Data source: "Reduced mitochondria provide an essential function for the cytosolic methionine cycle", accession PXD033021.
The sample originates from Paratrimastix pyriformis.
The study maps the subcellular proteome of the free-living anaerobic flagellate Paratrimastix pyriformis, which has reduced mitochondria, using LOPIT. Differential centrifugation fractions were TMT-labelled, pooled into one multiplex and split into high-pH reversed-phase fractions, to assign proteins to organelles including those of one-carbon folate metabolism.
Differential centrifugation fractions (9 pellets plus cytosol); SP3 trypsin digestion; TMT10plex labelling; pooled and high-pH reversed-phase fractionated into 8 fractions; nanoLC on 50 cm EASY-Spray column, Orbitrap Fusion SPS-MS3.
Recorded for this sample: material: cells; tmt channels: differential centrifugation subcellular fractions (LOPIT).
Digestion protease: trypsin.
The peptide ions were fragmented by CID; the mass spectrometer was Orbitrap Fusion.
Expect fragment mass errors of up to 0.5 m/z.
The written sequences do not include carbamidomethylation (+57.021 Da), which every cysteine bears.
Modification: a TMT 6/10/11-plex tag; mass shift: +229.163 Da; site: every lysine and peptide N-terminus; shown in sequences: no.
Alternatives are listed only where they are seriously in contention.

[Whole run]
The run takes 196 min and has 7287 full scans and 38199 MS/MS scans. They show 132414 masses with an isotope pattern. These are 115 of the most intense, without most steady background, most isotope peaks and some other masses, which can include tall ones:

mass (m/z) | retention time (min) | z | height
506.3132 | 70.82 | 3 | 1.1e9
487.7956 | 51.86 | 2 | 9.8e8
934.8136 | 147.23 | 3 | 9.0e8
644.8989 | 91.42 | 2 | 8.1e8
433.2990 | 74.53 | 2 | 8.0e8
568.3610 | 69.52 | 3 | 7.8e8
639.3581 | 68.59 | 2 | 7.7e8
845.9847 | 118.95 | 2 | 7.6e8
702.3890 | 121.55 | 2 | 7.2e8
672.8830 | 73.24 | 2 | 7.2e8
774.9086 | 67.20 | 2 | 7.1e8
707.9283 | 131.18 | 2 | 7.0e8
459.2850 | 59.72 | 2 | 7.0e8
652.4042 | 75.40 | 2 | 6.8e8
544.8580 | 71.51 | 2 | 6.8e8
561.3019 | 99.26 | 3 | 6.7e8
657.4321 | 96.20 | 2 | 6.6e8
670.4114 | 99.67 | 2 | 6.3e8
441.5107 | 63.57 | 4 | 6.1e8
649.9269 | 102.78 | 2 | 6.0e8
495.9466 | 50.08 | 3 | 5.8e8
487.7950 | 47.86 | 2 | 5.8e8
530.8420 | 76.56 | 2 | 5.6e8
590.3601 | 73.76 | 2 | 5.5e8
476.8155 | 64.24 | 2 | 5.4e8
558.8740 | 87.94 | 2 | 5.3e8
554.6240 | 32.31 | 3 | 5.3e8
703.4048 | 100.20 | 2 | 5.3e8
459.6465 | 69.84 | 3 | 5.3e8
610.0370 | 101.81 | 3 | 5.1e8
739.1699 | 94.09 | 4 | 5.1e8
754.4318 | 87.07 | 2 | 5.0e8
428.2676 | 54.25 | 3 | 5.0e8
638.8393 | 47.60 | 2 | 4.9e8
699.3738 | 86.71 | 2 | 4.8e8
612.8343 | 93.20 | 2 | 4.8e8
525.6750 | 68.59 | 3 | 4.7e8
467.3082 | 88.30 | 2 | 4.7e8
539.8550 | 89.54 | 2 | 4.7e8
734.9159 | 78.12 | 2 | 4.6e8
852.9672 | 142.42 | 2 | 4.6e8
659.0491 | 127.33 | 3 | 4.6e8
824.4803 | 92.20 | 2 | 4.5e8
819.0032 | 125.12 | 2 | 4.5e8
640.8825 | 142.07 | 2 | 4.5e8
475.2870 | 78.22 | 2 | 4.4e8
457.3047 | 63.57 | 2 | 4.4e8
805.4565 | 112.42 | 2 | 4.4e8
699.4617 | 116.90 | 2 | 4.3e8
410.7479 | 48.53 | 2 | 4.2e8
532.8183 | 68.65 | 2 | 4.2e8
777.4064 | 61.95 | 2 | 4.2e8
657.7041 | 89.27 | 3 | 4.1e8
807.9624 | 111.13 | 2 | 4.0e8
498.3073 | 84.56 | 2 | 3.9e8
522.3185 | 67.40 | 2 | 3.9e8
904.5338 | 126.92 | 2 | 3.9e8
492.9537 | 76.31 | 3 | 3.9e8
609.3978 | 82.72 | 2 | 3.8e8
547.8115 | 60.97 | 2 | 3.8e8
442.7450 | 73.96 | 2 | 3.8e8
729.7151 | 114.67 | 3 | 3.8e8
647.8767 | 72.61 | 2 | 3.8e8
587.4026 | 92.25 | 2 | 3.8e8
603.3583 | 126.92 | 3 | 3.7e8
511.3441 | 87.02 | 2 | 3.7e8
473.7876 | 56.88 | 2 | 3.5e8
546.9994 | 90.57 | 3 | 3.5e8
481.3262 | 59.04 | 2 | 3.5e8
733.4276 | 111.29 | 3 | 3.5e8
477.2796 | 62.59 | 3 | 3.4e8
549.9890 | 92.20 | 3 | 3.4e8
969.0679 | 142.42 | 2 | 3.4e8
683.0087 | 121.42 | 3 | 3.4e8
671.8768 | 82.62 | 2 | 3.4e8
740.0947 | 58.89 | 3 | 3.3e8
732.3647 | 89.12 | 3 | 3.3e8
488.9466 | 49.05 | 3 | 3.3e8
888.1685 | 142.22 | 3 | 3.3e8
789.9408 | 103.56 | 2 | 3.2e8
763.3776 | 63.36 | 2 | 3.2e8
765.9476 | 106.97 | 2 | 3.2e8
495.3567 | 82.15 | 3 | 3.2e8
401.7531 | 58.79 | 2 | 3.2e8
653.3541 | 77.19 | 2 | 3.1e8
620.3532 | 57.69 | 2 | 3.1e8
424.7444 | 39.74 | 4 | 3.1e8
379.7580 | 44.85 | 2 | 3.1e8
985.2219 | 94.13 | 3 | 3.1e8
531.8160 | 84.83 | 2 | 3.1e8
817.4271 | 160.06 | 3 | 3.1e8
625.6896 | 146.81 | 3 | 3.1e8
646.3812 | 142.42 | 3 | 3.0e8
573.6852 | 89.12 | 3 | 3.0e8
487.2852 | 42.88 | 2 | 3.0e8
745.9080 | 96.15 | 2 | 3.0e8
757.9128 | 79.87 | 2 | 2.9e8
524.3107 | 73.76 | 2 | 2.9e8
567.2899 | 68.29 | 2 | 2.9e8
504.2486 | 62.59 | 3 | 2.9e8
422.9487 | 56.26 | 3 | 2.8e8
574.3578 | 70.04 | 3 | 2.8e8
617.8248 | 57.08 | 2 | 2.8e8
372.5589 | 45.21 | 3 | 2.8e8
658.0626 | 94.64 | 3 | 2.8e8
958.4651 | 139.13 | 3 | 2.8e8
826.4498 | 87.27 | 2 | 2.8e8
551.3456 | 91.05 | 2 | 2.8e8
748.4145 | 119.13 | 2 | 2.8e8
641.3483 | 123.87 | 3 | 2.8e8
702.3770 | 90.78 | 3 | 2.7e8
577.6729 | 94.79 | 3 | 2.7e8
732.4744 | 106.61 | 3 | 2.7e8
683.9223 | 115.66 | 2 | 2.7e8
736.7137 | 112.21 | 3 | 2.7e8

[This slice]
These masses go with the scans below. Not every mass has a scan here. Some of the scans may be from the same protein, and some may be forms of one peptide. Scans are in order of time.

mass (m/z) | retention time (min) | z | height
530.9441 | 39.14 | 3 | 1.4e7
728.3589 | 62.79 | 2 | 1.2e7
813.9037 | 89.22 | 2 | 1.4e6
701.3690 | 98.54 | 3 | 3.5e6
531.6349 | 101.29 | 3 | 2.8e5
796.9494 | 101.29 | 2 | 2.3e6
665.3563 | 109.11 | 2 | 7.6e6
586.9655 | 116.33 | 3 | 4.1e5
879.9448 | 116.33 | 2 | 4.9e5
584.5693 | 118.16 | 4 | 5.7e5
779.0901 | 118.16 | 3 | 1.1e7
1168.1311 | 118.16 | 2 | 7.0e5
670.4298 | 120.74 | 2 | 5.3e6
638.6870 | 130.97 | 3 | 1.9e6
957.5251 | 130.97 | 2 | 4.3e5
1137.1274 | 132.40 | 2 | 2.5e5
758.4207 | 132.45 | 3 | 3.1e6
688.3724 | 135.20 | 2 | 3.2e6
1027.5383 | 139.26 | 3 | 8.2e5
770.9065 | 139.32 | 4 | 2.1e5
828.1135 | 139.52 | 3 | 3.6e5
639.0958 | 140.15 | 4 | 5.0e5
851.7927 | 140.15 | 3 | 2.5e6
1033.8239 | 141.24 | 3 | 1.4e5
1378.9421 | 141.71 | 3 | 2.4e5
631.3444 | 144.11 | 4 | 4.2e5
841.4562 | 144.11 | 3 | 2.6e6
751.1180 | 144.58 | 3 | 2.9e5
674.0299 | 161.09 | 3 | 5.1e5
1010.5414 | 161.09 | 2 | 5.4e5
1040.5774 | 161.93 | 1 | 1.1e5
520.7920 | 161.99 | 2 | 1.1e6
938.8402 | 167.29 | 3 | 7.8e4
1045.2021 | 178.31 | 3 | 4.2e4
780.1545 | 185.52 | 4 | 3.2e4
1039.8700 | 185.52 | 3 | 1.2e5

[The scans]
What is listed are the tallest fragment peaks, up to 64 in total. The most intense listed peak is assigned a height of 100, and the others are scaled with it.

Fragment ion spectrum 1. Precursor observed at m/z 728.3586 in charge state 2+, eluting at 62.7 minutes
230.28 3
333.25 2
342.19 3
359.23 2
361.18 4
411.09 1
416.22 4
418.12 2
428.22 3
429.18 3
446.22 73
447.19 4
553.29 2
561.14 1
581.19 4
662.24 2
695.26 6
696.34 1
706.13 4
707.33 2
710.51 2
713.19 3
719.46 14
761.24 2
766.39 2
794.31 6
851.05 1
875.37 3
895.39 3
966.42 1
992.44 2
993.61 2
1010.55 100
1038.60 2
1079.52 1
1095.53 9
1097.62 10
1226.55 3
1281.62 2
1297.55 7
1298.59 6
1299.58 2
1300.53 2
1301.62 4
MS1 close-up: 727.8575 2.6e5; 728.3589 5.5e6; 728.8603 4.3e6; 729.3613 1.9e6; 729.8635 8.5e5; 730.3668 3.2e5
Marked peaks:
mz,ion
359.23,y3 +PSR
446.22,y4 +S
662.24,y6 +TD
875.37,y8 +NV
1095.53,y10 +GY
361.18,b1 +M
418.12,b2 +G
581.19,b3 +Y
695.26,b4 +N
794.31,b5 +V
895.39,b6 +T
1010.55,b7 +D
1097.62,b8 +S
1281.62,b10 +PS
342.19,y3-17
428.22,y4-18
992.44,b7-18
333.25,a1
553.29,a3
719.46,p-18(2+)
447.19,y4+i
696.34,b4+i
Proposed peptide: MGYNVTDSPSR
Certainty: high, 99%
Source protein: Long chain acyl-CoA synthetase 7 (PAPYR_4319, A0ABQ8UPX8)

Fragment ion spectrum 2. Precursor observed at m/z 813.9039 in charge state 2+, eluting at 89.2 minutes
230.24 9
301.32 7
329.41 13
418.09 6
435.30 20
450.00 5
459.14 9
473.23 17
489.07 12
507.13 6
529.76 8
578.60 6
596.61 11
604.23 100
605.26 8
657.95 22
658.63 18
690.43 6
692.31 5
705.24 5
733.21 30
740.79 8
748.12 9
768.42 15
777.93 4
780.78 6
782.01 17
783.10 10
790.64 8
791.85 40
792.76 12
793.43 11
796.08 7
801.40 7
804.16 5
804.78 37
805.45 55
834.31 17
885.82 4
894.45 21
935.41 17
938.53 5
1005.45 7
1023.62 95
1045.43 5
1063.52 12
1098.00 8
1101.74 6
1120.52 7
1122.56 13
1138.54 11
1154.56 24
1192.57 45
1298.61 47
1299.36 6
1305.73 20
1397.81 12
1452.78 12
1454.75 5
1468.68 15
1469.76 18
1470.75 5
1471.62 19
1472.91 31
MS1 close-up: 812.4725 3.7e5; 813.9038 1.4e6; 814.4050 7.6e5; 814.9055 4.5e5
Marked peaks:
mz,ion
435.30,y3 +LFR
692.31,y5 +QE
793.43,y6 +T
894.45,y7 +T
1023.62,y8 +E
1138.54,y9 +D
1298.61,y10 +C
329.41,b1 +V
489.07,b2 +C
604.23,b3 +D
733.21,b4 +E
834.31,b5 +T
935.41,b6 +T
1063.52,b7 +Q
1192.57,b8 +E
1305.73,b9 +L
1452.78,b10 +F
1005.45,y8-18
1120.52,y9-18
1045.43,b7-18
301.32,a1
705.24,a4
804.78,p-18(2+)
605.26,b3+i
Proposed peptide: VCDETTQELFR
Certainty: high, 99%
Source protein: Nucleolar protein 56 (PAPYR_10545, A0ABQ8UBD6)

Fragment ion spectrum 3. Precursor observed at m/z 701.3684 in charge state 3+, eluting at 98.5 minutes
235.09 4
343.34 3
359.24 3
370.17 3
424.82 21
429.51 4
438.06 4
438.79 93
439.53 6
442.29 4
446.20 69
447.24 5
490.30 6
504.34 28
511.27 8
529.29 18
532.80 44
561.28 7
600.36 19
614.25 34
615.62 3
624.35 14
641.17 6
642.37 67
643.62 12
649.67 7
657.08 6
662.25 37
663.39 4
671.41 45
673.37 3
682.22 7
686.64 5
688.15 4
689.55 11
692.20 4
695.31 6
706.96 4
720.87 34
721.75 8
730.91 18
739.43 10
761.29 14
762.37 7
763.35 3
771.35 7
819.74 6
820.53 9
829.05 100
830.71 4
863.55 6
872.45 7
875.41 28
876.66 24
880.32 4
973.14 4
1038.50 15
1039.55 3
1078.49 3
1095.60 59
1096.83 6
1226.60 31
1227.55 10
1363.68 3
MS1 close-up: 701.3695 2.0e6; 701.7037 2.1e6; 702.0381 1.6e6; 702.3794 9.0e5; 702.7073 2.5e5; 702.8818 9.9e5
Against scan 1, this peptide measures about 646.38 Da heavier. Recurring here: scan 1's y3, y4, y6, y8 and y10.
Marked peaks:
mz,ion
359.24,y3 +PSR
446.20,y4 +S
561.28,y5 +D
662.25,y6 +T
761.29,y7 +V
875.41,y8 +N
1038.50,y9 +Y
1095.60,y10 +G
1226.60,y11 +M
1363.68,y12 +H
682.22,y12(2+)
730.91,y13(2+) +P
880.32,y16(2+) +VSL
343.34,b1 +L
442.29,b2 +V
529.29,b3 +S
642.37,b4 +L
739.43,b5 +P
504.34,b7(2+) +HM
532.80,b8(2+) +G
671.41,b10(2+) +YN
720.87,b11(2+) +V
771.35,b12(2+) +T
829.05,b13(2+) +D
872.45,b14(2+) +S
673.37,y12-18(2+)
624.35,b4-18
863.55,b14-18(2+)
614.25,b9(2+) or y11(2+)
447.24,y4+i
663.39,y6+i
1039.55,y9+i
Proposed peptide: LVSLPHMGYNVTDSPSR
Certainty: high, 99%
Source protein: Long chain acyl-CoA synthetase 7 (PAPYR_4319, A0ABQ8UPX8)

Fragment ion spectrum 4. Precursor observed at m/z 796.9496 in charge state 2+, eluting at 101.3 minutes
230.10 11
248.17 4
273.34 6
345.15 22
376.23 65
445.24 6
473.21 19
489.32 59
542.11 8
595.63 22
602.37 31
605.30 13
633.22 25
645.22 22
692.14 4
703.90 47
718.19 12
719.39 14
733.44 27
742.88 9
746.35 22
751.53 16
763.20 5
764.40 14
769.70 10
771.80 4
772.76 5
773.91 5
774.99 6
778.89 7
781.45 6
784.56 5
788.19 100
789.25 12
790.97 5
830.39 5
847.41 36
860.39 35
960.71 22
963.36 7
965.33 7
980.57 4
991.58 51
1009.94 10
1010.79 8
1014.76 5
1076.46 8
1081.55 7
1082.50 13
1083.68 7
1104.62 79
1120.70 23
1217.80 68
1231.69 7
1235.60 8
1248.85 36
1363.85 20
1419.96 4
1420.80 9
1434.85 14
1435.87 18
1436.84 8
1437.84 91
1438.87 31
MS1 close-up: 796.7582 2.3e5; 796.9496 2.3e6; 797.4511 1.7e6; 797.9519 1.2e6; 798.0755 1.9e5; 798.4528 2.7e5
Marked peaks:
mz,ion
376.23,y1 +K
489.32,y2 +I
602.37,y3 +I
733.44,y4 +M
847.41,y5 +N
960.71,y6 +L
1120.70,y7 +C
1248.85,y8 +Q
345.15,b1 +D
473.21,b2 +Q
633.22,b3 +C
746.35,b4 +L
860.39,b5 +N
991.58,b6 +M
1104.62,b7 +I
830.39,y5-17
1231.69,y8-17
445.24,a2
605.30,a3
963.36,a6
788.19,p-18(2+)
Proposed peptide: DQCLNMIIK
Certainty: high, 99%
Source protein: DNA-directed RNA polymerase III subunit RPC6 (PAPYR_2943, A0ABQ8UQY9)

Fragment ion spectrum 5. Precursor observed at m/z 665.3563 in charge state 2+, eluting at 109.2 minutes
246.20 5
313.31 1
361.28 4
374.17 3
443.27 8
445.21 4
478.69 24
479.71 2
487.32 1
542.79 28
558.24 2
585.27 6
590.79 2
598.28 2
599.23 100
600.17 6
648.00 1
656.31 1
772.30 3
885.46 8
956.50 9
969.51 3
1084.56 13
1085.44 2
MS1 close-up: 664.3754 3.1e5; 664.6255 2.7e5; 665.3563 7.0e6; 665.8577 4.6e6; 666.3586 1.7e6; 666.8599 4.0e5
Marked peaks:
mz,ion
246.20,y2 +IN
374.17,y3 +Q
445.21,y4 +A
969.51,y9
361.28,b1 +M
772.30,b5
885.46,b6 +L
956.50,b7 +A
1084.56,b8 +Q
1085.44,b8+i
Proposed peptide: MPENALAQIN
Certainty: high, 99%
Source protein: Nucleolar protein 56 (PAPYR_10545, A0ABQ8UBD6)

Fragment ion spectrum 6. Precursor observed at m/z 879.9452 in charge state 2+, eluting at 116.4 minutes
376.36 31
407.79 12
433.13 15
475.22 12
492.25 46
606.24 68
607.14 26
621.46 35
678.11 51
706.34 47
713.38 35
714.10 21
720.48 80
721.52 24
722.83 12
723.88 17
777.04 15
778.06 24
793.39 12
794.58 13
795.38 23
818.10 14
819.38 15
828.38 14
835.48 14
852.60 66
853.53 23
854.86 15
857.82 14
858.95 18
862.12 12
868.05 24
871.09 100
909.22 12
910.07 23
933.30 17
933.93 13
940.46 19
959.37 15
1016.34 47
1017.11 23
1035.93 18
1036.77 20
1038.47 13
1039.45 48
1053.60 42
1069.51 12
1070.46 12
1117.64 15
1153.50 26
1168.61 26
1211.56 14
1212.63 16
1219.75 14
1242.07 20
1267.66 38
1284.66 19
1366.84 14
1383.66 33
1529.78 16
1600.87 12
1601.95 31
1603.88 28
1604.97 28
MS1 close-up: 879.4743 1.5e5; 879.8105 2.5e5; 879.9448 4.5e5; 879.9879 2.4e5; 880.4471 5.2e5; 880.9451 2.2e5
Marked peaks:
mz,ion
376.36,y1 +K
606.24,y3 +MV
720.48,y4 +N
835.48,y5 +D
1053.60,y7 +SM
1168.61,y8 +N[Deamidated]
1267.66,y9 +V
492.25,b2 +FD
706.34,b4 +VN[Deamidated]
793.39,b5 +S
1039.45,b7 +MD
1153.50,b8 +N
1284.66,b9 +M
1383.66,b10 +V
871.09,p-18(2+)
607.14,y3+i
721.52,y4+i
Proposed peptide: FDVN[Deamidated]SMDNMVK
Certainty: high, 99%
Source protein: Nucleolar protein 56 (PAPYR_10545, A0ABQ8UBD6)

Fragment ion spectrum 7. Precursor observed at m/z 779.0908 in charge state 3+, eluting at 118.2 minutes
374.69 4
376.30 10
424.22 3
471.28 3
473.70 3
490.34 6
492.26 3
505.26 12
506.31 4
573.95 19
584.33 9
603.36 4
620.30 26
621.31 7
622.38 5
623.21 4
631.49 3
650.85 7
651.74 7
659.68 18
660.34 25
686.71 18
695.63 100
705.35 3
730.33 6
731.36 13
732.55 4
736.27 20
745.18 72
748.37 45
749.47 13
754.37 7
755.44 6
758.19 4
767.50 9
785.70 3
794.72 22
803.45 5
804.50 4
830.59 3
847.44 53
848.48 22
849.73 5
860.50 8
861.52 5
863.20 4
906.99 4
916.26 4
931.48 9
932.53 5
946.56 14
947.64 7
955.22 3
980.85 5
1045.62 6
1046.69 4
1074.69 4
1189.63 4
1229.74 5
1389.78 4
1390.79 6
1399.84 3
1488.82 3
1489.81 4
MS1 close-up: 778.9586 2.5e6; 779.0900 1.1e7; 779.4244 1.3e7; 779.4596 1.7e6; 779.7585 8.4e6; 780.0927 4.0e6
Marked peaks:
mz,ion
376.30,y1 +K
505.26,y2 +E
620.30,y3 +D
748.37,y4 +Q
374.69,y4(2+)
847.44,y5 +V
424.22,y5(2+)
946.56,y6 +V
473.70,y6(2+)
1074.69,y8 +GA
1189.63,y9 +D
471.28,b3 +GIA
584.33,b4 +L
860.50,b6 +FE
931.48,b7 +A
1045.62,b8 +N
573.95,b9(2+) +T
631.49,b10(2+) +D
660.34,b11(2+) +G
1389.78,b12 +A
695.63,b12(2+)
1488.82,b13 +V
745.18,b13(2+)
794.72,b14(2+) +V
603.36,y3-17
730.33,y4-18
650.85,b11-18(2+)
906.99,b16-18(2+)
731.36,b5 or y4-17
736.27,b13-18(2+) or b13-17(2+)
506.31,y2+i
621.31,y3+i
749.47,y4+i
848.48,y5+i
861.52,b6+i
932.53,b7+i
947.64,y6+i
1046.69,b8+i
Proposed peptide: GIALFEANTDGAVVQDEK
Certainty: high, 99%
Source protein: Nucleolar protein 56 (PAPYR_10545, A0ABQ8UBD6)

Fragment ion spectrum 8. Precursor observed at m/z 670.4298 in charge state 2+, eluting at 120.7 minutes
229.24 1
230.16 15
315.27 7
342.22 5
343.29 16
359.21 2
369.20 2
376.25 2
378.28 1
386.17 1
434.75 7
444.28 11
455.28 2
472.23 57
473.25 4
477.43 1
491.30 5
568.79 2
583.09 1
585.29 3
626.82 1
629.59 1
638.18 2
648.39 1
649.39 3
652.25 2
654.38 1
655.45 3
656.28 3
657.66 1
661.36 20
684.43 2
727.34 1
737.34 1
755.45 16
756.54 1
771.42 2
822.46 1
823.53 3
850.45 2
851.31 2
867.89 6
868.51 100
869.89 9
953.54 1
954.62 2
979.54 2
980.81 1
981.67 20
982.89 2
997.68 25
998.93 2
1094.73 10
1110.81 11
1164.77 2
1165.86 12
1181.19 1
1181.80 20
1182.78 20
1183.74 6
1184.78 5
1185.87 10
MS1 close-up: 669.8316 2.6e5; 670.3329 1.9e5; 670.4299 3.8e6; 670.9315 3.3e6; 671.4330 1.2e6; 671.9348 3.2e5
Marked peaks:
mz,ion
359.21,y3 +LAR
585.29,y5 +LI
684.43,y6 +V
434.75,y8(2+) +PS
997.68,y9 +E
343.29,b1 +L
755.45,b5
981.67,b7 +LI
1094.73,b8 +L
1165.86,b9 +A
342.22,y3-17
979.54,y9-18
315.27,a1
444.28,a2
472.23,b2 or y4
868.51,y8 or b6
661.36,p-18(2+)
756.54,b5+i
Proposed peptide: LEPSVLILAR
Certainty: high, 99%
Source protein: Mannosyltransferase (PAPYR_3607, A0ABQ8UPK8)

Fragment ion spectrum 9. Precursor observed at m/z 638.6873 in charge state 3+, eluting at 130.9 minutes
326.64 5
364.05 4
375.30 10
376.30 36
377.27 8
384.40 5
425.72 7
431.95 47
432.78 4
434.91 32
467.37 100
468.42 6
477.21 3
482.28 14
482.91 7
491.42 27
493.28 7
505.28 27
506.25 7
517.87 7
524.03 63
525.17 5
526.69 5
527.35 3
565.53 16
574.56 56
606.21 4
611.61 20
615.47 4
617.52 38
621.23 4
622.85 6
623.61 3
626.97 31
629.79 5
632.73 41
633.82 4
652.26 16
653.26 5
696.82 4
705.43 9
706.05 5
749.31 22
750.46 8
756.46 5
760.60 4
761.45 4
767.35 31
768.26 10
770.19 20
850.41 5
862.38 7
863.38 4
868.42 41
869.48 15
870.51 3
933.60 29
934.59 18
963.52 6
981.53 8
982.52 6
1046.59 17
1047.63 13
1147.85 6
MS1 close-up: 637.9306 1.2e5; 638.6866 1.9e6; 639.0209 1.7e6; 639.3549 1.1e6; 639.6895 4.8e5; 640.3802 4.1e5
Marked peaks:
mz,ion
376.30,y1 +K
505.28,y2 +E
652.26,y3 +M[Oxidation]
767.35,y4 +D
868.42,y5 +T
434.91,y5(2+)
981.53,y6 +L
491.42,y6(2+)
526.69,y7(2+) +A
621.23,b3 +FFP
862.38,b5 +QL
431.95,b5(2+)
933.60,b6 +A
467.37,b6(2+)
1046.59,b7 +L
524.03,b7(2+)
574.56,b8(2+) +T
705.43,b10(2+) +DM[Oxidation]
770.19,b11(2+) +E
850.41,y5-18
482.28,y6-18(2+)
565.53,b8-18(2+)
375.30,b4(2+) or y4-18(2+)
749.31,b4 or y4-18
632.73,p-18(3+)
653.26,y3+i
768.26,y4+i
863.38,b5+i
869.48,y5+i
934.59,b6+i
1047.63,b7+i
Proposed peptide: FFPQLALTDM[Oxidation]EK
Certainty: high, 99%
Source protein: Nucleolar protein 56 (PAPYR_10545, A0ABQ8UBD6)

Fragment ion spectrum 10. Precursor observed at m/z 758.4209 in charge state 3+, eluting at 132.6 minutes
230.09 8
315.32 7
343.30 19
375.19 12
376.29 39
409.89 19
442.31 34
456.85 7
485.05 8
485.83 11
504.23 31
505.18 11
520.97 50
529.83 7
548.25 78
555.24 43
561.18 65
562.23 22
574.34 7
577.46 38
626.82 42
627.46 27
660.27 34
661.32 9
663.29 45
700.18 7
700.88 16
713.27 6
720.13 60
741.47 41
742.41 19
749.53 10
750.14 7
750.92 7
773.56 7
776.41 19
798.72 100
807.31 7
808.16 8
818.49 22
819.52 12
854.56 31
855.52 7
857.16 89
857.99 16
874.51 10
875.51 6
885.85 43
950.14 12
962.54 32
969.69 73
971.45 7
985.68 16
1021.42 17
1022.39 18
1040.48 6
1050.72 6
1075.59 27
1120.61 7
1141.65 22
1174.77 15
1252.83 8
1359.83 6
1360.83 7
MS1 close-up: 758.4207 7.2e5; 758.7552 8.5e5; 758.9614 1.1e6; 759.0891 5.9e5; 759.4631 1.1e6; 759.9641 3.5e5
Marked peaks:
mz,ion
375.19,y3 +AER
504.23,y4 +E
561.18,y5 +G
660.27,y6 +V
773.56,y7 +L
874.51,y8 +T
1021.42,y9 +F
1120.61,y10 +V
456.85,b7(2+)
969.69,b8 +G
1040.48,b9 +A
520.97,b9(2+)
577.46,b10(2+) +L
1252.83,b11 +V
626.82,b11(2+)
750.92,b13(2+) +FT
807.31,b14(2+) +L
857.16,b15(2+) +V
885.85,b16(2+) +G
950.14,b17(2+) +E
985.68,b18(2+) +A
1022.39,b9-18
798.72,b14-18(2+)
700.88,b12(2+) or y14-18(2+)
505.18,y4+i
562.23,y5+i
661.32,y6+i
875.51,y8+i
Proposed peptide: VAAQQQGGALVFTLVGEAER
Certainty: high, 99%
Source protein: DNA-directed RNA polymerase III subunit RPC6 (PAPYR_2943, A0ABQ8UQY9)

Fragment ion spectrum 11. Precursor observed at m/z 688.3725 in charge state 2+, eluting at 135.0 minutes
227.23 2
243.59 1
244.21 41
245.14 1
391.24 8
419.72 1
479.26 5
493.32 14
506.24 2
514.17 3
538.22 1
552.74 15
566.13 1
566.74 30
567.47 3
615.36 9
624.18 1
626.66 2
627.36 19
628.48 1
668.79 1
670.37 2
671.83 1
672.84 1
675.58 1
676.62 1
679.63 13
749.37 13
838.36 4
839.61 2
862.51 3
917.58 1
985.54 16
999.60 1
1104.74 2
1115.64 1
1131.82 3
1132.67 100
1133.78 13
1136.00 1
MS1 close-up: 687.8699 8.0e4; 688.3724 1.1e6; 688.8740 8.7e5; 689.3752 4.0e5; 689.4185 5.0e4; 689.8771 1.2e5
Marked peaks:
mz,ion
244.21,y2 +PQ
391.24,y3 +F
749.37,y6 +PNF
862.51,y7 +L
514.17,b2 +FH
627.36,b3 +L
838.36,b5 +PN
985.54,b6 +F
493.32,b6(2+)
1132.67,b7 +F
566.74,b7(2+)
615.36,b8(2+) +P
1104.74,a7
679.63,p-18(2+)
628.48,b3+i
1133.78,b7+i
Proposed peptide: FHLPNFFPQ
Certainty: high, 99%
Source protein: Nucleolar protein 56 (PAPYR_10545, A0ABQ8UBD6)

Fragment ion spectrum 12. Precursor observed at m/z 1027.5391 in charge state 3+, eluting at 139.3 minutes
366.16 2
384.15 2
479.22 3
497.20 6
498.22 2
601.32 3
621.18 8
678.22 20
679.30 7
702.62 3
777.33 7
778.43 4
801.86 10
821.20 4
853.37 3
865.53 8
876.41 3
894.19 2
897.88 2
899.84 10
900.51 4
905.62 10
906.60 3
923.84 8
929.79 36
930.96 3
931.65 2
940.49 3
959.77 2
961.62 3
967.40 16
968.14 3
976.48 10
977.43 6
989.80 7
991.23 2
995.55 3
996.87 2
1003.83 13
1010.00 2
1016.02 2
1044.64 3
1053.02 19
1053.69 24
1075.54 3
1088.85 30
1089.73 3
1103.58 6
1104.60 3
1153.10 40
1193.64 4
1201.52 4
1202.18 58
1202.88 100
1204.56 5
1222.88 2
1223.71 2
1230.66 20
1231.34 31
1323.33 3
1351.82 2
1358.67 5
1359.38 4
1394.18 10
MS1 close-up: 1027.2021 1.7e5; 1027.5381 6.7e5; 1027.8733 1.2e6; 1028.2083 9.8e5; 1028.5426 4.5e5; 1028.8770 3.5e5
Marked peaks:
mz,ion
366.16,y3 +ALY
621.18,y6 +PSA
678.22,y7 +G
777.33,y8 +V
905.62,y9 +Q
976.48,y10 +A
1075.54,y11 +V
1351.82,y13 +EF
1103.58,b8
865.53,b12(2+)
929.79,b13(2+) +E
1003.83,b14(2+) +F
1053.02,b15(2+) +V
1088.85,b16(2+) +A
1153.10,b17(2+) +Q
1202.18,b18(2+) +V
1230.66,b19(2+) +G
1394.18,b23(2+)
679.30,y7+i
778.43,y8+i
906.60,y9+i
977.43,y10+i
1104.60,b8+i
Proposed peptide: TVVVMDDNPGDKEFVAQVGPSAALY
Certainty: high, 99%
Source protein: Long chain acyl-CoA synthetase 7 (PAPYR_4319, A0ABQ8UPX8)

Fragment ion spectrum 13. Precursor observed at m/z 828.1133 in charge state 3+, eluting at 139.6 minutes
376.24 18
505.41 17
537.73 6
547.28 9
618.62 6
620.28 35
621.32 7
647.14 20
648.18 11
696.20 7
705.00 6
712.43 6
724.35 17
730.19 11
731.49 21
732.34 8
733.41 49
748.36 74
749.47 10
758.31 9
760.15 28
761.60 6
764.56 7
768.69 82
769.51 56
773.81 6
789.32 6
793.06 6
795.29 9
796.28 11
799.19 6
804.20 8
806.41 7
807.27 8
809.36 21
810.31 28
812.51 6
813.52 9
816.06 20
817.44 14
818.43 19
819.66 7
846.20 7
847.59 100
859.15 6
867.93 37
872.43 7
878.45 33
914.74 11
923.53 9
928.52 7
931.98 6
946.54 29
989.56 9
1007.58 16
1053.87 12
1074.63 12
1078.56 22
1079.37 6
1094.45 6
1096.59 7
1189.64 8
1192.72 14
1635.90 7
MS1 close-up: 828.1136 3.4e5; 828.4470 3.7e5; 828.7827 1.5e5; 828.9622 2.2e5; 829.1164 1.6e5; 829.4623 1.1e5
Relative to scan 7, the neutral mass is about 147.07 Da heavier. Recurring here: scan 7's y1, y2, y3, y4, y5, y6, y8 and y9. Shifted by that mass, divided by the ion's charge: that scan's b4 to 731.49 (b5 here), b6 to 1007.58 (b7 here), b7 to 1078.56 (b8 here), b8 to 1192.72 (b9 here), b10(2+) to 705.00 (b11(2+) here).
Marked peaks:
mz,ion
376.24,y1 +K
505.41,y2 +E
620.28,y3 +D
748.36,y4 +Q
847.59,y5 +V
946.54,y6 +V
1074.63,y8 +GA
537.73,y8(2+)
1189.64,y9 +D
547.28,b3 +FGI
731.49,b5 +AL
878.45,b6 +F
1007.58,b7 +E
1078.56,b8 +A
1192.72,b9 +N
705.00,b11(2+) +TD
733.41,b12(2+) +G
768.69,b13(2+) +A
1635.90,b14 +V
818.43,b14(2+)
867.93,b15(2+) +V
931.98,b16(2+) +Q
928.52,y6-18
724.35,b12-18(2+)
760.15,b13-18(2+)
809.36,b14-18(2+)
859.15,b15-18(2+)
989.56,b7-18 or b17(2+)
1053.87,y18(2+) or b18(2+)
621.32,y3+i
732.34,b5+i
749.47,y4+i
1079.37,b8+i
Proposed peptide: FGIALFEANTDGAVVQDEK
Certainty: high, 99%
Source protein: Nucleolar protein 56 (PAPYR_10545, A0ABQ8UBD6)

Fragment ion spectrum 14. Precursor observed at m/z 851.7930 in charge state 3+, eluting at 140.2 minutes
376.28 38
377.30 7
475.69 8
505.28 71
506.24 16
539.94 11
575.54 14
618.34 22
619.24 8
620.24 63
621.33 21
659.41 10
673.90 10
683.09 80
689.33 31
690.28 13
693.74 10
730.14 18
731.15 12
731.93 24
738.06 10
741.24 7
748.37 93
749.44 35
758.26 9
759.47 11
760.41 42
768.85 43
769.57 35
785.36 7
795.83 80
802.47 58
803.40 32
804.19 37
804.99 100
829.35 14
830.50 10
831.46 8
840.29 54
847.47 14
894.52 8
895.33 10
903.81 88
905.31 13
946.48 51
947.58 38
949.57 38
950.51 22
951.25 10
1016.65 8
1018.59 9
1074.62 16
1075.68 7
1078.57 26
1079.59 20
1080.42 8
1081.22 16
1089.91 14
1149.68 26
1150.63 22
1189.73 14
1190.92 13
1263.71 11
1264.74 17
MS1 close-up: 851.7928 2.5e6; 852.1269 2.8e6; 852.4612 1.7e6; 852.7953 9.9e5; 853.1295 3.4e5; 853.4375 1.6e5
Compared with scan 13, the neutral mass is about 71.04 Da heavier. The peaks in common include scan 13's y1, y3, y4, y5, y6, y8 and y9. Shifted by that mass: scan 13's b3 to 618.34 (b4 here), b5 to 802.47 (b6 here), b6 to 949.57 (b7 here), b7 to 1078.57 (b8 here), b8 to 1149.68 (b9 here).
Marked peaks:
mz,ion
376.28,y1 +K
620.24,y3 +DE
748.37,y4 +Q
847.47,y5 +V
946.48,y6 +V
1074.62,y8 +GA
1189.73,y9 +D
618.34,b4
689.33,b5 +A
802.47,b6 +L
949.57,b7 +F
1078.57,b8 +E
539.94,b8(2+)
1149.68,b9 +A
1263.71,b10 +N
683.09,b11(2+) +T
768.85,b13(2+) +DG
804.19,b14(2+) +A
903.81,b16(2+) +VV
785.36,b6-17
673.90,b11-18(2+)
894.52,b16-18(2+)
505.28,y2 or b3
377.30,y1+i
619.24,b4+i
621.33,y3+i
690.28,b5+i
749.44,y4+i
803.40,b6+i
947.58,y6+i
950.51,b7+i
1075.68,y8+i
1079.59,b8+i
1150.63,b9+i
Proposed peptide: AFGIALFEANTDGAVVQDEK
Certainty: high, 99%
Source protein: Nucleolar protein 56 (PAPYR_10545, A0ABQ8UBD6)

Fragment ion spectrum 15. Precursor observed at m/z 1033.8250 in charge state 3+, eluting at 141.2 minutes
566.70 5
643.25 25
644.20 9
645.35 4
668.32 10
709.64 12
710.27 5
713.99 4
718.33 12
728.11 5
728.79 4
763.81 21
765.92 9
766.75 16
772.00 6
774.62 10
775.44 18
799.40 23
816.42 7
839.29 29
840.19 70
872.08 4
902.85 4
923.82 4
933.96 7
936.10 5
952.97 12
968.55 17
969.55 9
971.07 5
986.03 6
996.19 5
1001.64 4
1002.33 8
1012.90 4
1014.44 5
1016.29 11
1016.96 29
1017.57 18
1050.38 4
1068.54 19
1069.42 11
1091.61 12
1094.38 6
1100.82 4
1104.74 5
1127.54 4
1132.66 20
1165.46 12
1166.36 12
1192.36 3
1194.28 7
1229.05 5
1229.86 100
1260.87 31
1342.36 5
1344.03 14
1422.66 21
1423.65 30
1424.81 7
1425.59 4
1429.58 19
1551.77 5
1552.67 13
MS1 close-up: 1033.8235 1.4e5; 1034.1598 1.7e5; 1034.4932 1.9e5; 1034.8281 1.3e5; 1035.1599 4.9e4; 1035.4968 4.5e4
Marked peaks:
mz,ion
643.25,y7
1068.54,y12
1422.66,y15 +PEQ
1551.77,y16 +E
668.32,b8(2+)
718.33,b9(2+) +T
839.29,b11(2+) +LE
1016.96,b14(2+) +PEQ
1100.82,b16(2+) +PA
1165.46,b17(2+) +E
1229.05,b19(2+) +GA
1017.57,b6-18
1091.61,b16-18(2+)
644.20,y7+i
1069.42,y12+i
Proposed peptide: CPYFTHWLTLEPEQPAEGAPMGGGPQ
Certainty: fairly high, 90%
Source protein: DNA-directed RNA polymerase III subunit RPC6 (PAPYR_2943, A0ABQ8UQY9)

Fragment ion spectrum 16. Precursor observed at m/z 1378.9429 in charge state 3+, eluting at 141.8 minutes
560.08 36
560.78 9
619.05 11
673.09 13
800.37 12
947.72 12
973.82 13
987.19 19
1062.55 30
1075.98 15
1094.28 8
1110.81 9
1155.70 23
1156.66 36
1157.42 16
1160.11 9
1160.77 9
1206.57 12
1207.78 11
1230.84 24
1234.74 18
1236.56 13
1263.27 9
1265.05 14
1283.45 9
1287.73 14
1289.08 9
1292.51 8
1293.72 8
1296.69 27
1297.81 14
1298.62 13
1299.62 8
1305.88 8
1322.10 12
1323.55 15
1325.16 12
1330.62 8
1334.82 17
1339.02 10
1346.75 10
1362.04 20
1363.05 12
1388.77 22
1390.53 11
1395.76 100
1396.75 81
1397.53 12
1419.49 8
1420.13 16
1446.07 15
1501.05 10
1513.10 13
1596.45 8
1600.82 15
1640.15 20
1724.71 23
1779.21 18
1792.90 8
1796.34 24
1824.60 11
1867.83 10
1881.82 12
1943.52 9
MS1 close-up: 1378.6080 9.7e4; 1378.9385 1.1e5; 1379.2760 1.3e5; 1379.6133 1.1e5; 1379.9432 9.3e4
Marked peaks:
mz,ion
560.08,y4
1388.77,y12
1792.90,y15 +DEC
1155.70,y19(2+)
1419.49,y24(2+)
1513.10,y26(2+) +GE
1724.71,y29(2+) +NFY
800.37,b5
947.72,b6 +F
1110.81,b7 +Y
1296.69,b9 +GE
1395.76,b10 +V
1293.72,b20(2+)
1867.83,b30(2+)
1297.81,b9+i
1396.75,b10+i
Proposed peptide: VGWNNFYGEVPCATCPIFDECSNAEQADICPQR at M+1
Certainty: fairly high, 90%
Source protein: DNA-directed RNA polymerase III subunit RPC6 (PAPYR_2943, A0ABQ8UQY9)

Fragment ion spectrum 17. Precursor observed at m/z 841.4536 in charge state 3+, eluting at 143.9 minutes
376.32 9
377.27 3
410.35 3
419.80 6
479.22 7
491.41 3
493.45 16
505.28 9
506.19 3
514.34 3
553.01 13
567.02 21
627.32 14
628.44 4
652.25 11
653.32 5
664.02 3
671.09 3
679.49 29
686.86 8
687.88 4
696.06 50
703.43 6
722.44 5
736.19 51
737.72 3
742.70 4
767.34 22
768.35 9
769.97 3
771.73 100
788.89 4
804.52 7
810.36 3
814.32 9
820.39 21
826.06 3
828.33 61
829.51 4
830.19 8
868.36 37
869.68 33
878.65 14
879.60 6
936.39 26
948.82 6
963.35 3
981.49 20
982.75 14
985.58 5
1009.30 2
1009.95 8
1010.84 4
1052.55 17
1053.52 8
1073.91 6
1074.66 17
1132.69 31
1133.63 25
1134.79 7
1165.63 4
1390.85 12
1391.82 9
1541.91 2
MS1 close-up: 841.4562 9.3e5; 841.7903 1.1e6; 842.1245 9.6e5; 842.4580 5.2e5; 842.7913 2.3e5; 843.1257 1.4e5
Compared with scan 9, this peptide measures about 608.30 Da heavier. The peaks in common include scan 9's y1, y2, y3, y4, y5, y6 and y6(2+). Moved by the same mass, divided by the ion's charge: that scan's b5(2+) to 736.19 (b10(2+) here), b6 to 1541.91 (b11 here), b6(2+) to 771.73 (b11(2+) here), b7(2+) to 828.33 (b12(2+) here), b8(2+) to 878.65 (b13(2+) here).
Marked peaks:
mz,ion
376.32,y1 +K
505.28,y2 +E
652.25,y3 +M[Oxidation]
767.34,y4 +D
868.36,y5 +T
981.49,y6 +L
491.41,y6(2+)
1052.55,y7 +A
1165.63,y8 +L
1390.85,y10 +PQ
696.06,y10(2+)
377.27,b1 +F
514.34,b2 +H
627.32,b3 +L
419.80,b5(2+) +PN
985.58,b6 +F
493.45,b6(2+)
1132.69,b7 +F
567.02,b7(2+)
679.49,b9(2+) +PQ
736.19,b10(2+) +L
1541.91,b11 +A
771.73,b11(2+)
828.33,b12(2+) +L
878.65,b13(2+) +T
936.39,b14(2+) +D
1009.95,b15(2+) +M[Oxidation]
686.86,y10-18(2+)
820.39,b5-18
869.68,b13-18(2+)
506.19,y2+i
628.44,b3+i
653.32,y3+i
768.35,y4+i
1053.52,y7+i
1133.63,b7+i
1391.82,y10+i
Proposed peptide: FHLPNFFPQLALTDM[Oxidation]EK
Certainty: high, 99%
Source protein: Nucleolar protein 56 (PAPYR_10545, A0ABQ8UBD6)

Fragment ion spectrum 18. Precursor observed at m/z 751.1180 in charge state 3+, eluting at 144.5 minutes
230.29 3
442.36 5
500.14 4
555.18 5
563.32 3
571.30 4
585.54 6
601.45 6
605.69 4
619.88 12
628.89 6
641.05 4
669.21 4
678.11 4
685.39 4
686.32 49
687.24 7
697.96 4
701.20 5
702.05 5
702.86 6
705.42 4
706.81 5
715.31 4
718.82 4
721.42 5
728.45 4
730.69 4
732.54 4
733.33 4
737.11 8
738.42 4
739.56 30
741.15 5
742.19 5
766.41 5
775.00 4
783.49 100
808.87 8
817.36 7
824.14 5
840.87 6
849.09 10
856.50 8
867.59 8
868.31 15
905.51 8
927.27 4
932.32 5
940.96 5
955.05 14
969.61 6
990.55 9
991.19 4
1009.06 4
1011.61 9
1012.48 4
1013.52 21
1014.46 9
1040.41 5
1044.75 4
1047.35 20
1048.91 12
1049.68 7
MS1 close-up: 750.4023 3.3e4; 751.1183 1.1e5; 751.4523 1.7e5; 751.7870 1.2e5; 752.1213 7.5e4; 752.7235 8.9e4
Marked peaks:
mz,ion
1013.52,y9
585.54,y10(2+) +R
783.49,y14(2+)
905.51,y16(2+) +ED
955.05,y17(2+) +V
442.36,b2 +LV
571.30,b3 +E
686.32,b4 +D
856.50,b6 +IG
969.61,b7 +L
619.88,b9(2+) +LR
849.09,b13(2+)
990.55,b16(2+) +PSV
687.24,b4+i
1014.46,y9+i
Proposed peptide: LVEDIGLLRPTLFPSVPR
Certainty: high, 99%
Source protein: Long chain acyl-CoA synthetase 7 (PAPYR_4319, A0ABQ8UPX8)

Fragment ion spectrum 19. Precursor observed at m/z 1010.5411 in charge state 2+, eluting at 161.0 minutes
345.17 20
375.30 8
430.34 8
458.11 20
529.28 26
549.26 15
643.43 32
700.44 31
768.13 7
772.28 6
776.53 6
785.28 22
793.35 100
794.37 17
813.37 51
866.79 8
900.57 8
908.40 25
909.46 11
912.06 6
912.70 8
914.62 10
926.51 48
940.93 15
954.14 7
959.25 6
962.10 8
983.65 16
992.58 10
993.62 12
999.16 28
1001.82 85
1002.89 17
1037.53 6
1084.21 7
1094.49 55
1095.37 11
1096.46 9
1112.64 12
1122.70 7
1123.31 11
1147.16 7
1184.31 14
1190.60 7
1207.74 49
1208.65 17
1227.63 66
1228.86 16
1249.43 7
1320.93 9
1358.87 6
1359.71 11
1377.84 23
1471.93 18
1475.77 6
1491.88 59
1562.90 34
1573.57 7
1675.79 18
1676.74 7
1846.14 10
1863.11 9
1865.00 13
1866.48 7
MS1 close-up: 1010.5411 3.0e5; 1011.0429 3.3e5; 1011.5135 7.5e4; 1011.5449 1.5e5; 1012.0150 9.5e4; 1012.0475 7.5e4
Marked peaks:
mz,ion
549.26,y4
793.35,y6 +MI
908.40,y7 +D
1037.53,y8 +E
1094.49,y9 +G
1207.74,y10 +L
1320.93,y11 +I
1377.84,y12 +G
1491.88,y13 +N
1562.90,y14 +A
1675.79,y15 +L
345.17,b1 +D
458.11,b2 +L
529.28,b3 +A
643.43,b4 +N
700.44,b5 +G
813.37,b6 +I
926.51,b7 +L
983.65,b8 +G
1112.64,b9 +E
1227.63,b10 +D
1358.87,b11 +M
1471.93,b12 +I
1846.14,b15 +NFL
776.53,y6-17
1190.60,y10-17
1359.71,y12-18
430.34,a2
785.28,a6
1001.82,p-18(2+)
794.37,y6+i
1095.37,y9+i
1208.65,y10+i
1676.74,y15+i
Proposed peptide: DLANGILGEDMINFLR
Certainty: high, 99%
Source protein: Nucleolar protein 56 (PAPYR_10545, A0ABQ8UBD6)

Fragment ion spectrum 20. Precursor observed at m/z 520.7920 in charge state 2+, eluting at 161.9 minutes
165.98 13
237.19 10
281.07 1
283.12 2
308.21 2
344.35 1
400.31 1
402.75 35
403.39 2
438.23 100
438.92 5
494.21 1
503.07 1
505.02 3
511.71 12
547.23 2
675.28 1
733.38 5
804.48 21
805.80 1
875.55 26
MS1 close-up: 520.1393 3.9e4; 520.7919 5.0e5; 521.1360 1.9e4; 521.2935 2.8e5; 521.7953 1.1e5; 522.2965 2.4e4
Marked peaks:
mz,ion
165.98,y1 +F
237.19,y2 +A
308.21,y3 +A
400.31,b2 +AV
547.23,b3 +F
733.38,b4 +W
804.48,b5 +A
875.55,b6 +A
511.71,p-18(2+)
Proposed peptide: AVFWAAF
Certainty: high, 99%
Source protein: Long chain acyl-CoA synthetase 7 (PAPYR_4319, A0ABQ8UPX8)

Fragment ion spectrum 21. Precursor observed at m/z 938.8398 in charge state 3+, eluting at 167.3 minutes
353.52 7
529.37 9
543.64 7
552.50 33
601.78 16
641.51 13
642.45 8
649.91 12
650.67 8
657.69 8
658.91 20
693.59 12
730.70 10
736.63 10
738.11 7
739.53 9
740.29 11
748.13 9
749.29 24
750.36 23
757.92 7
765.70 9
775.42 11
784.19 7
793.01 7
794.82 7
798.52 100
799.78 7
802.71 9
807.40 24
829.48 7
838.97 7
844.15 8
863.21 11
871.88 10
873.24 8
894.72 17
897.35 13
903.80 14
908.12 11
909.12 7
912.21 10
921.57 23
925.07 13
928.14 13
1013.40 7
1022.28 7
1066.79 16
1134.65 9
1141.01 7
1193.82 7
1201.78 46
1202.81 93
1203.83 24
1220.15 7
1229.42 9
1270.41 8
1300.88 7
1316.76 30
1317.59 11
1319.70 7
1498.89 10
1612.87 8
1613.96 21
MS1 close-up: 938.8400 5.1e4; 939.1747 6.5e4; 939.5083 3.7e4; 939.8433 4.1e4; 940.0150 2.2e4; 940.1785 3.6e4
Marked peaks:
mz,ion
529.37,y5
1201.78,y11
1300.88,y12 +V
1498.89,y14 +PT
1612.87,y15 +N
552.50,b8(2+)
1202.81,b9 +V
1316.76,b10 +N
757.92,b12(2+) +PT
1613.96,b13 +V
798.52,b13-18(2+)
1134.65,b19-18(2+)
601.78,y11(2+) or b9(2+)
807.40,y15(2+) or b13(2+)
1203.83,b9+i
1317.59,b10+i
Proposed peptide: ECGLNENGVNPTVPVLYSLVAAIR
Certainty: fairly high, 90%
Source protein: Centrosomal protein 43 (PAPYR_9008, A0ABQ8UCY6)

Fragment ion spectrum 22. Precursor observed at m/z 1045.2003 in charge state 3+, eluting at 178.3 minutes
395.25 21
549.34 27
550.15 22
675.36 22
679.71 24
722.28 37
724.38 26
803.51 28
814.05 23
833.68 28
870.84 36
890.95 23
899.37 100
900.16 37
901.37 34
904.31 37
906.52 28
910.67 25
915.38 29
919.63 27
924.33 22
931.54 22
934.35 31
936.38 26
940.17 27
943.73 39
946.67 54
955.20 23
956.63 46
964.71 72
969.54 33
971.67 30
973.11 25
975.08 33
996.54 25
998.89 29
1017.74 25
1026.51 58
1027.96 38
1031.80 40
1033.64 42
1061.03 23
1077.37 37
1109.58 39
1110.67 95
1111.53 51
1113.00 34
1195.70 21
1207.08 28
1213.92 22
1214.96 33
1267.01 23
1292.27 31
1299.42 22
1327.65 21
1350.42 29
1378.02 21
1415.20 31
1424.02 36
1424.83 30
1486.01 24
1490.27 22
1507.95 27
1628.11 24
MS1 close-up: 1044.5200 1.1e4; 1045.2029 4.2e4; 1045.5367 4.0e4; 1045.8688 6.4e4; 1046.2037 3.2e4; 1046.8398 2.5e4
Marked peaks:
mz,ion
549.34,y4
924.33,y7 +DM[Oxidation]I
1110.67,y9 +GE
1507.95,y13
904.31,y16(2+) +DLA
1017.74,y18(2+) +IN
1327.65,b10
814.05,b13(2+) +DLA
870.84,b14(2+) +N
899.37,b15(2+) +G
1350.42,b23(2+)
1424.02,b24(2+) +F
906.52,y7-18
1195.70,b9-18
1111.53,y9+i
Proposed peptide: M[Oxidation]PENALAQINDLANGILGEDM[Oxidation]INFLR
Certainty: fairly high, 90%
Source protein: Nucleolar protein 56 (PAPYR_10545, A0ABQ8UBD6)

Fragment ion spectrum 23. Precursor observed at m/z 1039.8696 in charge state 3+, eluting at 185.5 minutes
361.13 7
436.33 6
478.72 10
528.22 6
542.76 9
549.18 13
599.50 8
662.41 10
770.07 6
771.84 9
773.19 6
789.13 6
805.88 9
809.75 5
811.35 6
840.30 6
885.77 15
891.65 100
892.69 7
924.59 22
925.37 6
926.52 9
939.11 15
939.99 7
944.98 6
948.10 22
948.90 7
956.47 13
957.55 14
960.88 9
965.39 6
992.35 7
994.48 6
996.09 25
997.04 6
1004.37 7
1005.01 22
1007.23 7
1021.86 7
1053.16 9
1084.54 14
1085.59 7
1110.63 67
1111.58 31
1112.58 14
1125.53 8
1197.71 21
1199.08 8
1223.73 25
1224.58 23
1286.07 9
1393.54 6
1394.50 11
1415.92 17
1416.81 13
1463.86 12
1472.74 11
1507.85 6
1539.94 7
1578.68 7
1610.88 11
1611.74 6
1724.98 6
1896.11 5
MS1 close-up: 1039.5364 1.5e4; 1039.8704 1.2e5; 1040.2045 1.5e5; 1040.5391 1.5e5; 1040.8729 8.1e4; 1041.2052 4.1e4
Compared with scan 22, this peptide measures about 15.99 Da lighter. The peaks in common include that scan's y4, y7, y9 and y13. Shifted by that mass, divided by the ion's charge: scan 22's b13(2+) to 805.88, b15(2+) to 891.65, b24(2+) to 1415.92.
Marked peaks:
mz,ion
549.18,y4
662.41,y5 +I
924.59,y7 +DM[Oxidation]
1110.63,y9 +GE
1223.73,y10 +L
1507.85,y13 +NGI
1578.68,y14 +A
960.88,y17(2+) +NDL
361.13,b1 +M
956.47,b7
478.72,b7(2+)
1084.54,b8 +Q
542.76,b8(2+)
1197.71,b9 +I
1539.94,b12 +NDL
1610.88,b13 +A
805.88,b13(2+)
1724.98,b14 +N
891.65,b15(2+) +G
948.10,b16(2+) +I
1005.01,b17(2+) +L
1415.92,b24(2+)
1472.74,b25(2+) +L
939.11,b16-18(2+)
1085.59,b8+i
1111.58,y9+i
1224.58,y10+i
1611.74,b13+i
Proposed peptide: MPENALAQINDLANGILGEDM[Oxidation]INFLR
Certainty: high, 99%
Source protein: Nucleolar protein 56 (PAPYR_10545, A0ABQ8UBD6)

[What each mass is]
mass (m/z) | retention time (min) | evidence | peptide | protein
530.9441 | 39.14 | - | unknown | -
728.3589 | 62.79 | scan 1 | MGYNVTDSPSR | Long chain acyl-CoA synthetase 7 (A0ABQ8UPX8)
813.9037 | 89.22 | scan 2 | VCDETTQELFR | Nucleolar protein 56 (A0ABQ8UBD6)
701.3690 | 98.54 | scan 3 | LVSLPHMGYNVTDSPSR | Long chain acyl-CoA synthetase 7 (A0ABQ8UPX8)
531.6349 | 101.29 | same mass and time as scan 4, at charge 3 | DQCLNMIIK | DNA-directed RNA polymerase III subunit RPC6 (A0ABQ8UQY9)
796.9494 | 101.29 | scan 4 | DQCLNMIIK | DNA-directed RNA polymerase III subunit RPC6 (A0ABQ8UQY9)
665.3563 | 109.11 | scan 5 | MPENALAQIN | Nucleolar protein 56 (A0ABQ8UBD6)
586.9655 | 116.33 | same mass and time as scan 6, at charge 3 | FDVN[Deamidated]SMDNMVK | Nucleolar protein 56 (A0ABQ8UBD6)
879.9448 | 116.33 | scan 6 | FDVN[Deamidated]SMDNMVK | Nucleolar protein 56 (A0ABQ8UBD6)
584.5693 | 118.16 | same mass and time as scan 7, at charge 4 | GIALFEANTDGAVVQDEK | Nucleolar protein 56 (A0ABQ8UBD6)
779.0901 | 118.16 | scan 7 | GIALFEANTDGAVVQDEK | Nucleolar protein 56 (A0ABQ8UBD6)
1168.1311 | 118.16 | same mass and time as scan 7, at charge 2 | GIALFEANTDGAVVQDEK | Nucleolar protein 56 (A0ABQ8UBD6)
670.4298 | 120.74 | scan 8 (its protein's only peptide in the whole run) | LEPSVLILAR | Mannosyltransferase (A0ABQ8UPK8) (rests on one peptide)
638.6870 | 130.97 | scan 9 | FFPQLALTDM[Oxidation]EK | Nucleolar protein 56 (A0ABQ8UBD6)
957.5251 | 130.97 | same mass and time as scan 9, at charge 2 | FFPQLALTDM[Oxidation]EK | Nucleolar protein 56 (A0ABQ8UBD6)
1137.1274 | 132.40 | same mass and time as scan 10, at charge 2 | VAAQQQGGALVFTLVGEAER | DNA-directed RNA polymerase III subunit RPC6 (A0ABQ8UQY9)
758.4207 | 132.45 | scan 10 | VAAQQQGGALVFTLVGEAER | DNA-directed RNA polymerase III subunit RPC6 (A0ABQ8UQY9)
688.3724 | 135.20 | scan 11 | FHLPNFFPQ | Nucleolar protein 56 (A0ABQ8UBD6)
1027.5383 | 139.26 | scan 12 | TVVVMDDNPGDKEFVAQVGPSAALY | Long chain acyl-CoA synthetase 7 (A0ABQ8UPX8)
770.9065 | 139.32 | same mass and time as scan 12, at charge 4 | TVVVMDDNPGDKEFVAQVGPSAALY | Long chain acyl-CoA synthetase 7 (A0ABQ8UPX8)
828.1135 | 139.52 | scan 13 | FGIALFEANTDGAVVQDEK | Nucleolar protein 56 (A0ABQ8UBD6)
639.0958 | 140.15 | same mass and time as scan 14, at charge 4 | AFGIALFEANTDGAVVQDEK | Nucleolar protein 56 (A0ABQ8UBD6)
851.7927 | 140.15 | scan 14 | AFGIALFEANTDGAVVQDEK | Nucleolar protein 56 (A0ABQ8UBD6)
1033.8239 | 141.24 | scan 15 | CPYFTHWLTLEPEQPAEGAPMGGGPQ | DNA-directed RNA polymerase III subunit RPC6 (A0ABQ8UQY9)
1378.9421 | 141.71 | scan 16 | VGWNNFYGEVPCATCPIFDECSNAEQADICPQR at M+1 | DNA-directed RNA polymerase III subunit RPC6 (A0ABQ8UQY9)
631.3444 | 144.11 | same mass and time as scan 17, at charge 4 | FHLPNFFPQLALTDM[Oxidation]EK | Nucleolar protein 56 (A0ABQ8UBD6)
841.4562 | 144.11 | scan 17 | FHLPNFFPQLALTDM[Oxidation]EK | Nucleolar protein 56 (A0ABQ8UBD6)
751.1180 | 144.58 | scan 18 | LVEDIGLLRPTLFPSVPR | Long chain acyl-CoA synthetase 7 (A0ABQ8UPX8)
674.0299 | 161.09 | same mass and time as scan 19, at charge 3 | DLANGILGEDMINFLR | Nucleolar protein 56 (A0ABQ8UBD6)
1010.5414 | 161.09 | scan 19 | DLANGILGEDMINFLR | Nucleolar protein 56 (A0ABQ8UBD6)
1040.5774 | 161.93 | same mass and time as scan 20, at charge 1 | AVFWAAF | Long chain acyl-CoA synthetase 7 (A0ABQ8UPX8)
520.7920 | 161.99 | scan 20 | AVFWAAF | Long chain acyl-CoA synthetase 7 (A0ABQ8UPX8)
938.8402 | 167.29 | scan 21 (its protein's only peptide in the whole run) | ECGLNENGVNPTVPVLYSLVAAIR | Centrosomal protein 43 (A0ABQ8UCY6) (rests on one peptide)
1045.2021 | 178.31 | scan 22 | M[Oxidation]PENALAQINDLANGILGEDM[Oxidation]INFLR | Nucleolar protein 56 (A0ABQ8UBD6)
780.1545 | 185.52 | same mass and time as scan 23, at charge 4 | MPENALAQINDLANGILGEDM[Oxidation]INFLR | Nucleolar protein 56 (A0ABQ8UBD6)
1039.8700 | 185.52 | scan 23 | MPENALAQINDLANGILGEDM[Oxidation]INFLR | Nucleolar protein 56 (A0ABQ8UBD6)

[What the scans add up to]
- Scans 1, 3, 12, 18 and 20: 5 peptides of Long chain acyl-CoA synthetase 7 (PAPYR_4319, A0ABQ8UPX8). These scans cover residues 213-237, 386-403, 425-431 and 526-542 of its 619 residues.
- Scans 2, 5, 6, 7, 9, 11, 13, 14, 17, 19, 22 and 23: 11 peptides of Nucleolar protein 56 (PAPYR_10545, A0ABQ8UBD6). These scans cover residues 827-846, 868-893, 928-938, 942-958 and 974-984 of its 1322 residues.
- Scans 4, 10, 15 and 16: 4 peptides of DNA-directed RNA polymerase III subunit RPC6 (PAPYR_2943, A0ABQ8UQY9). These scans cover residues 52-71, 168-176 and 237-295 of its 295 residues.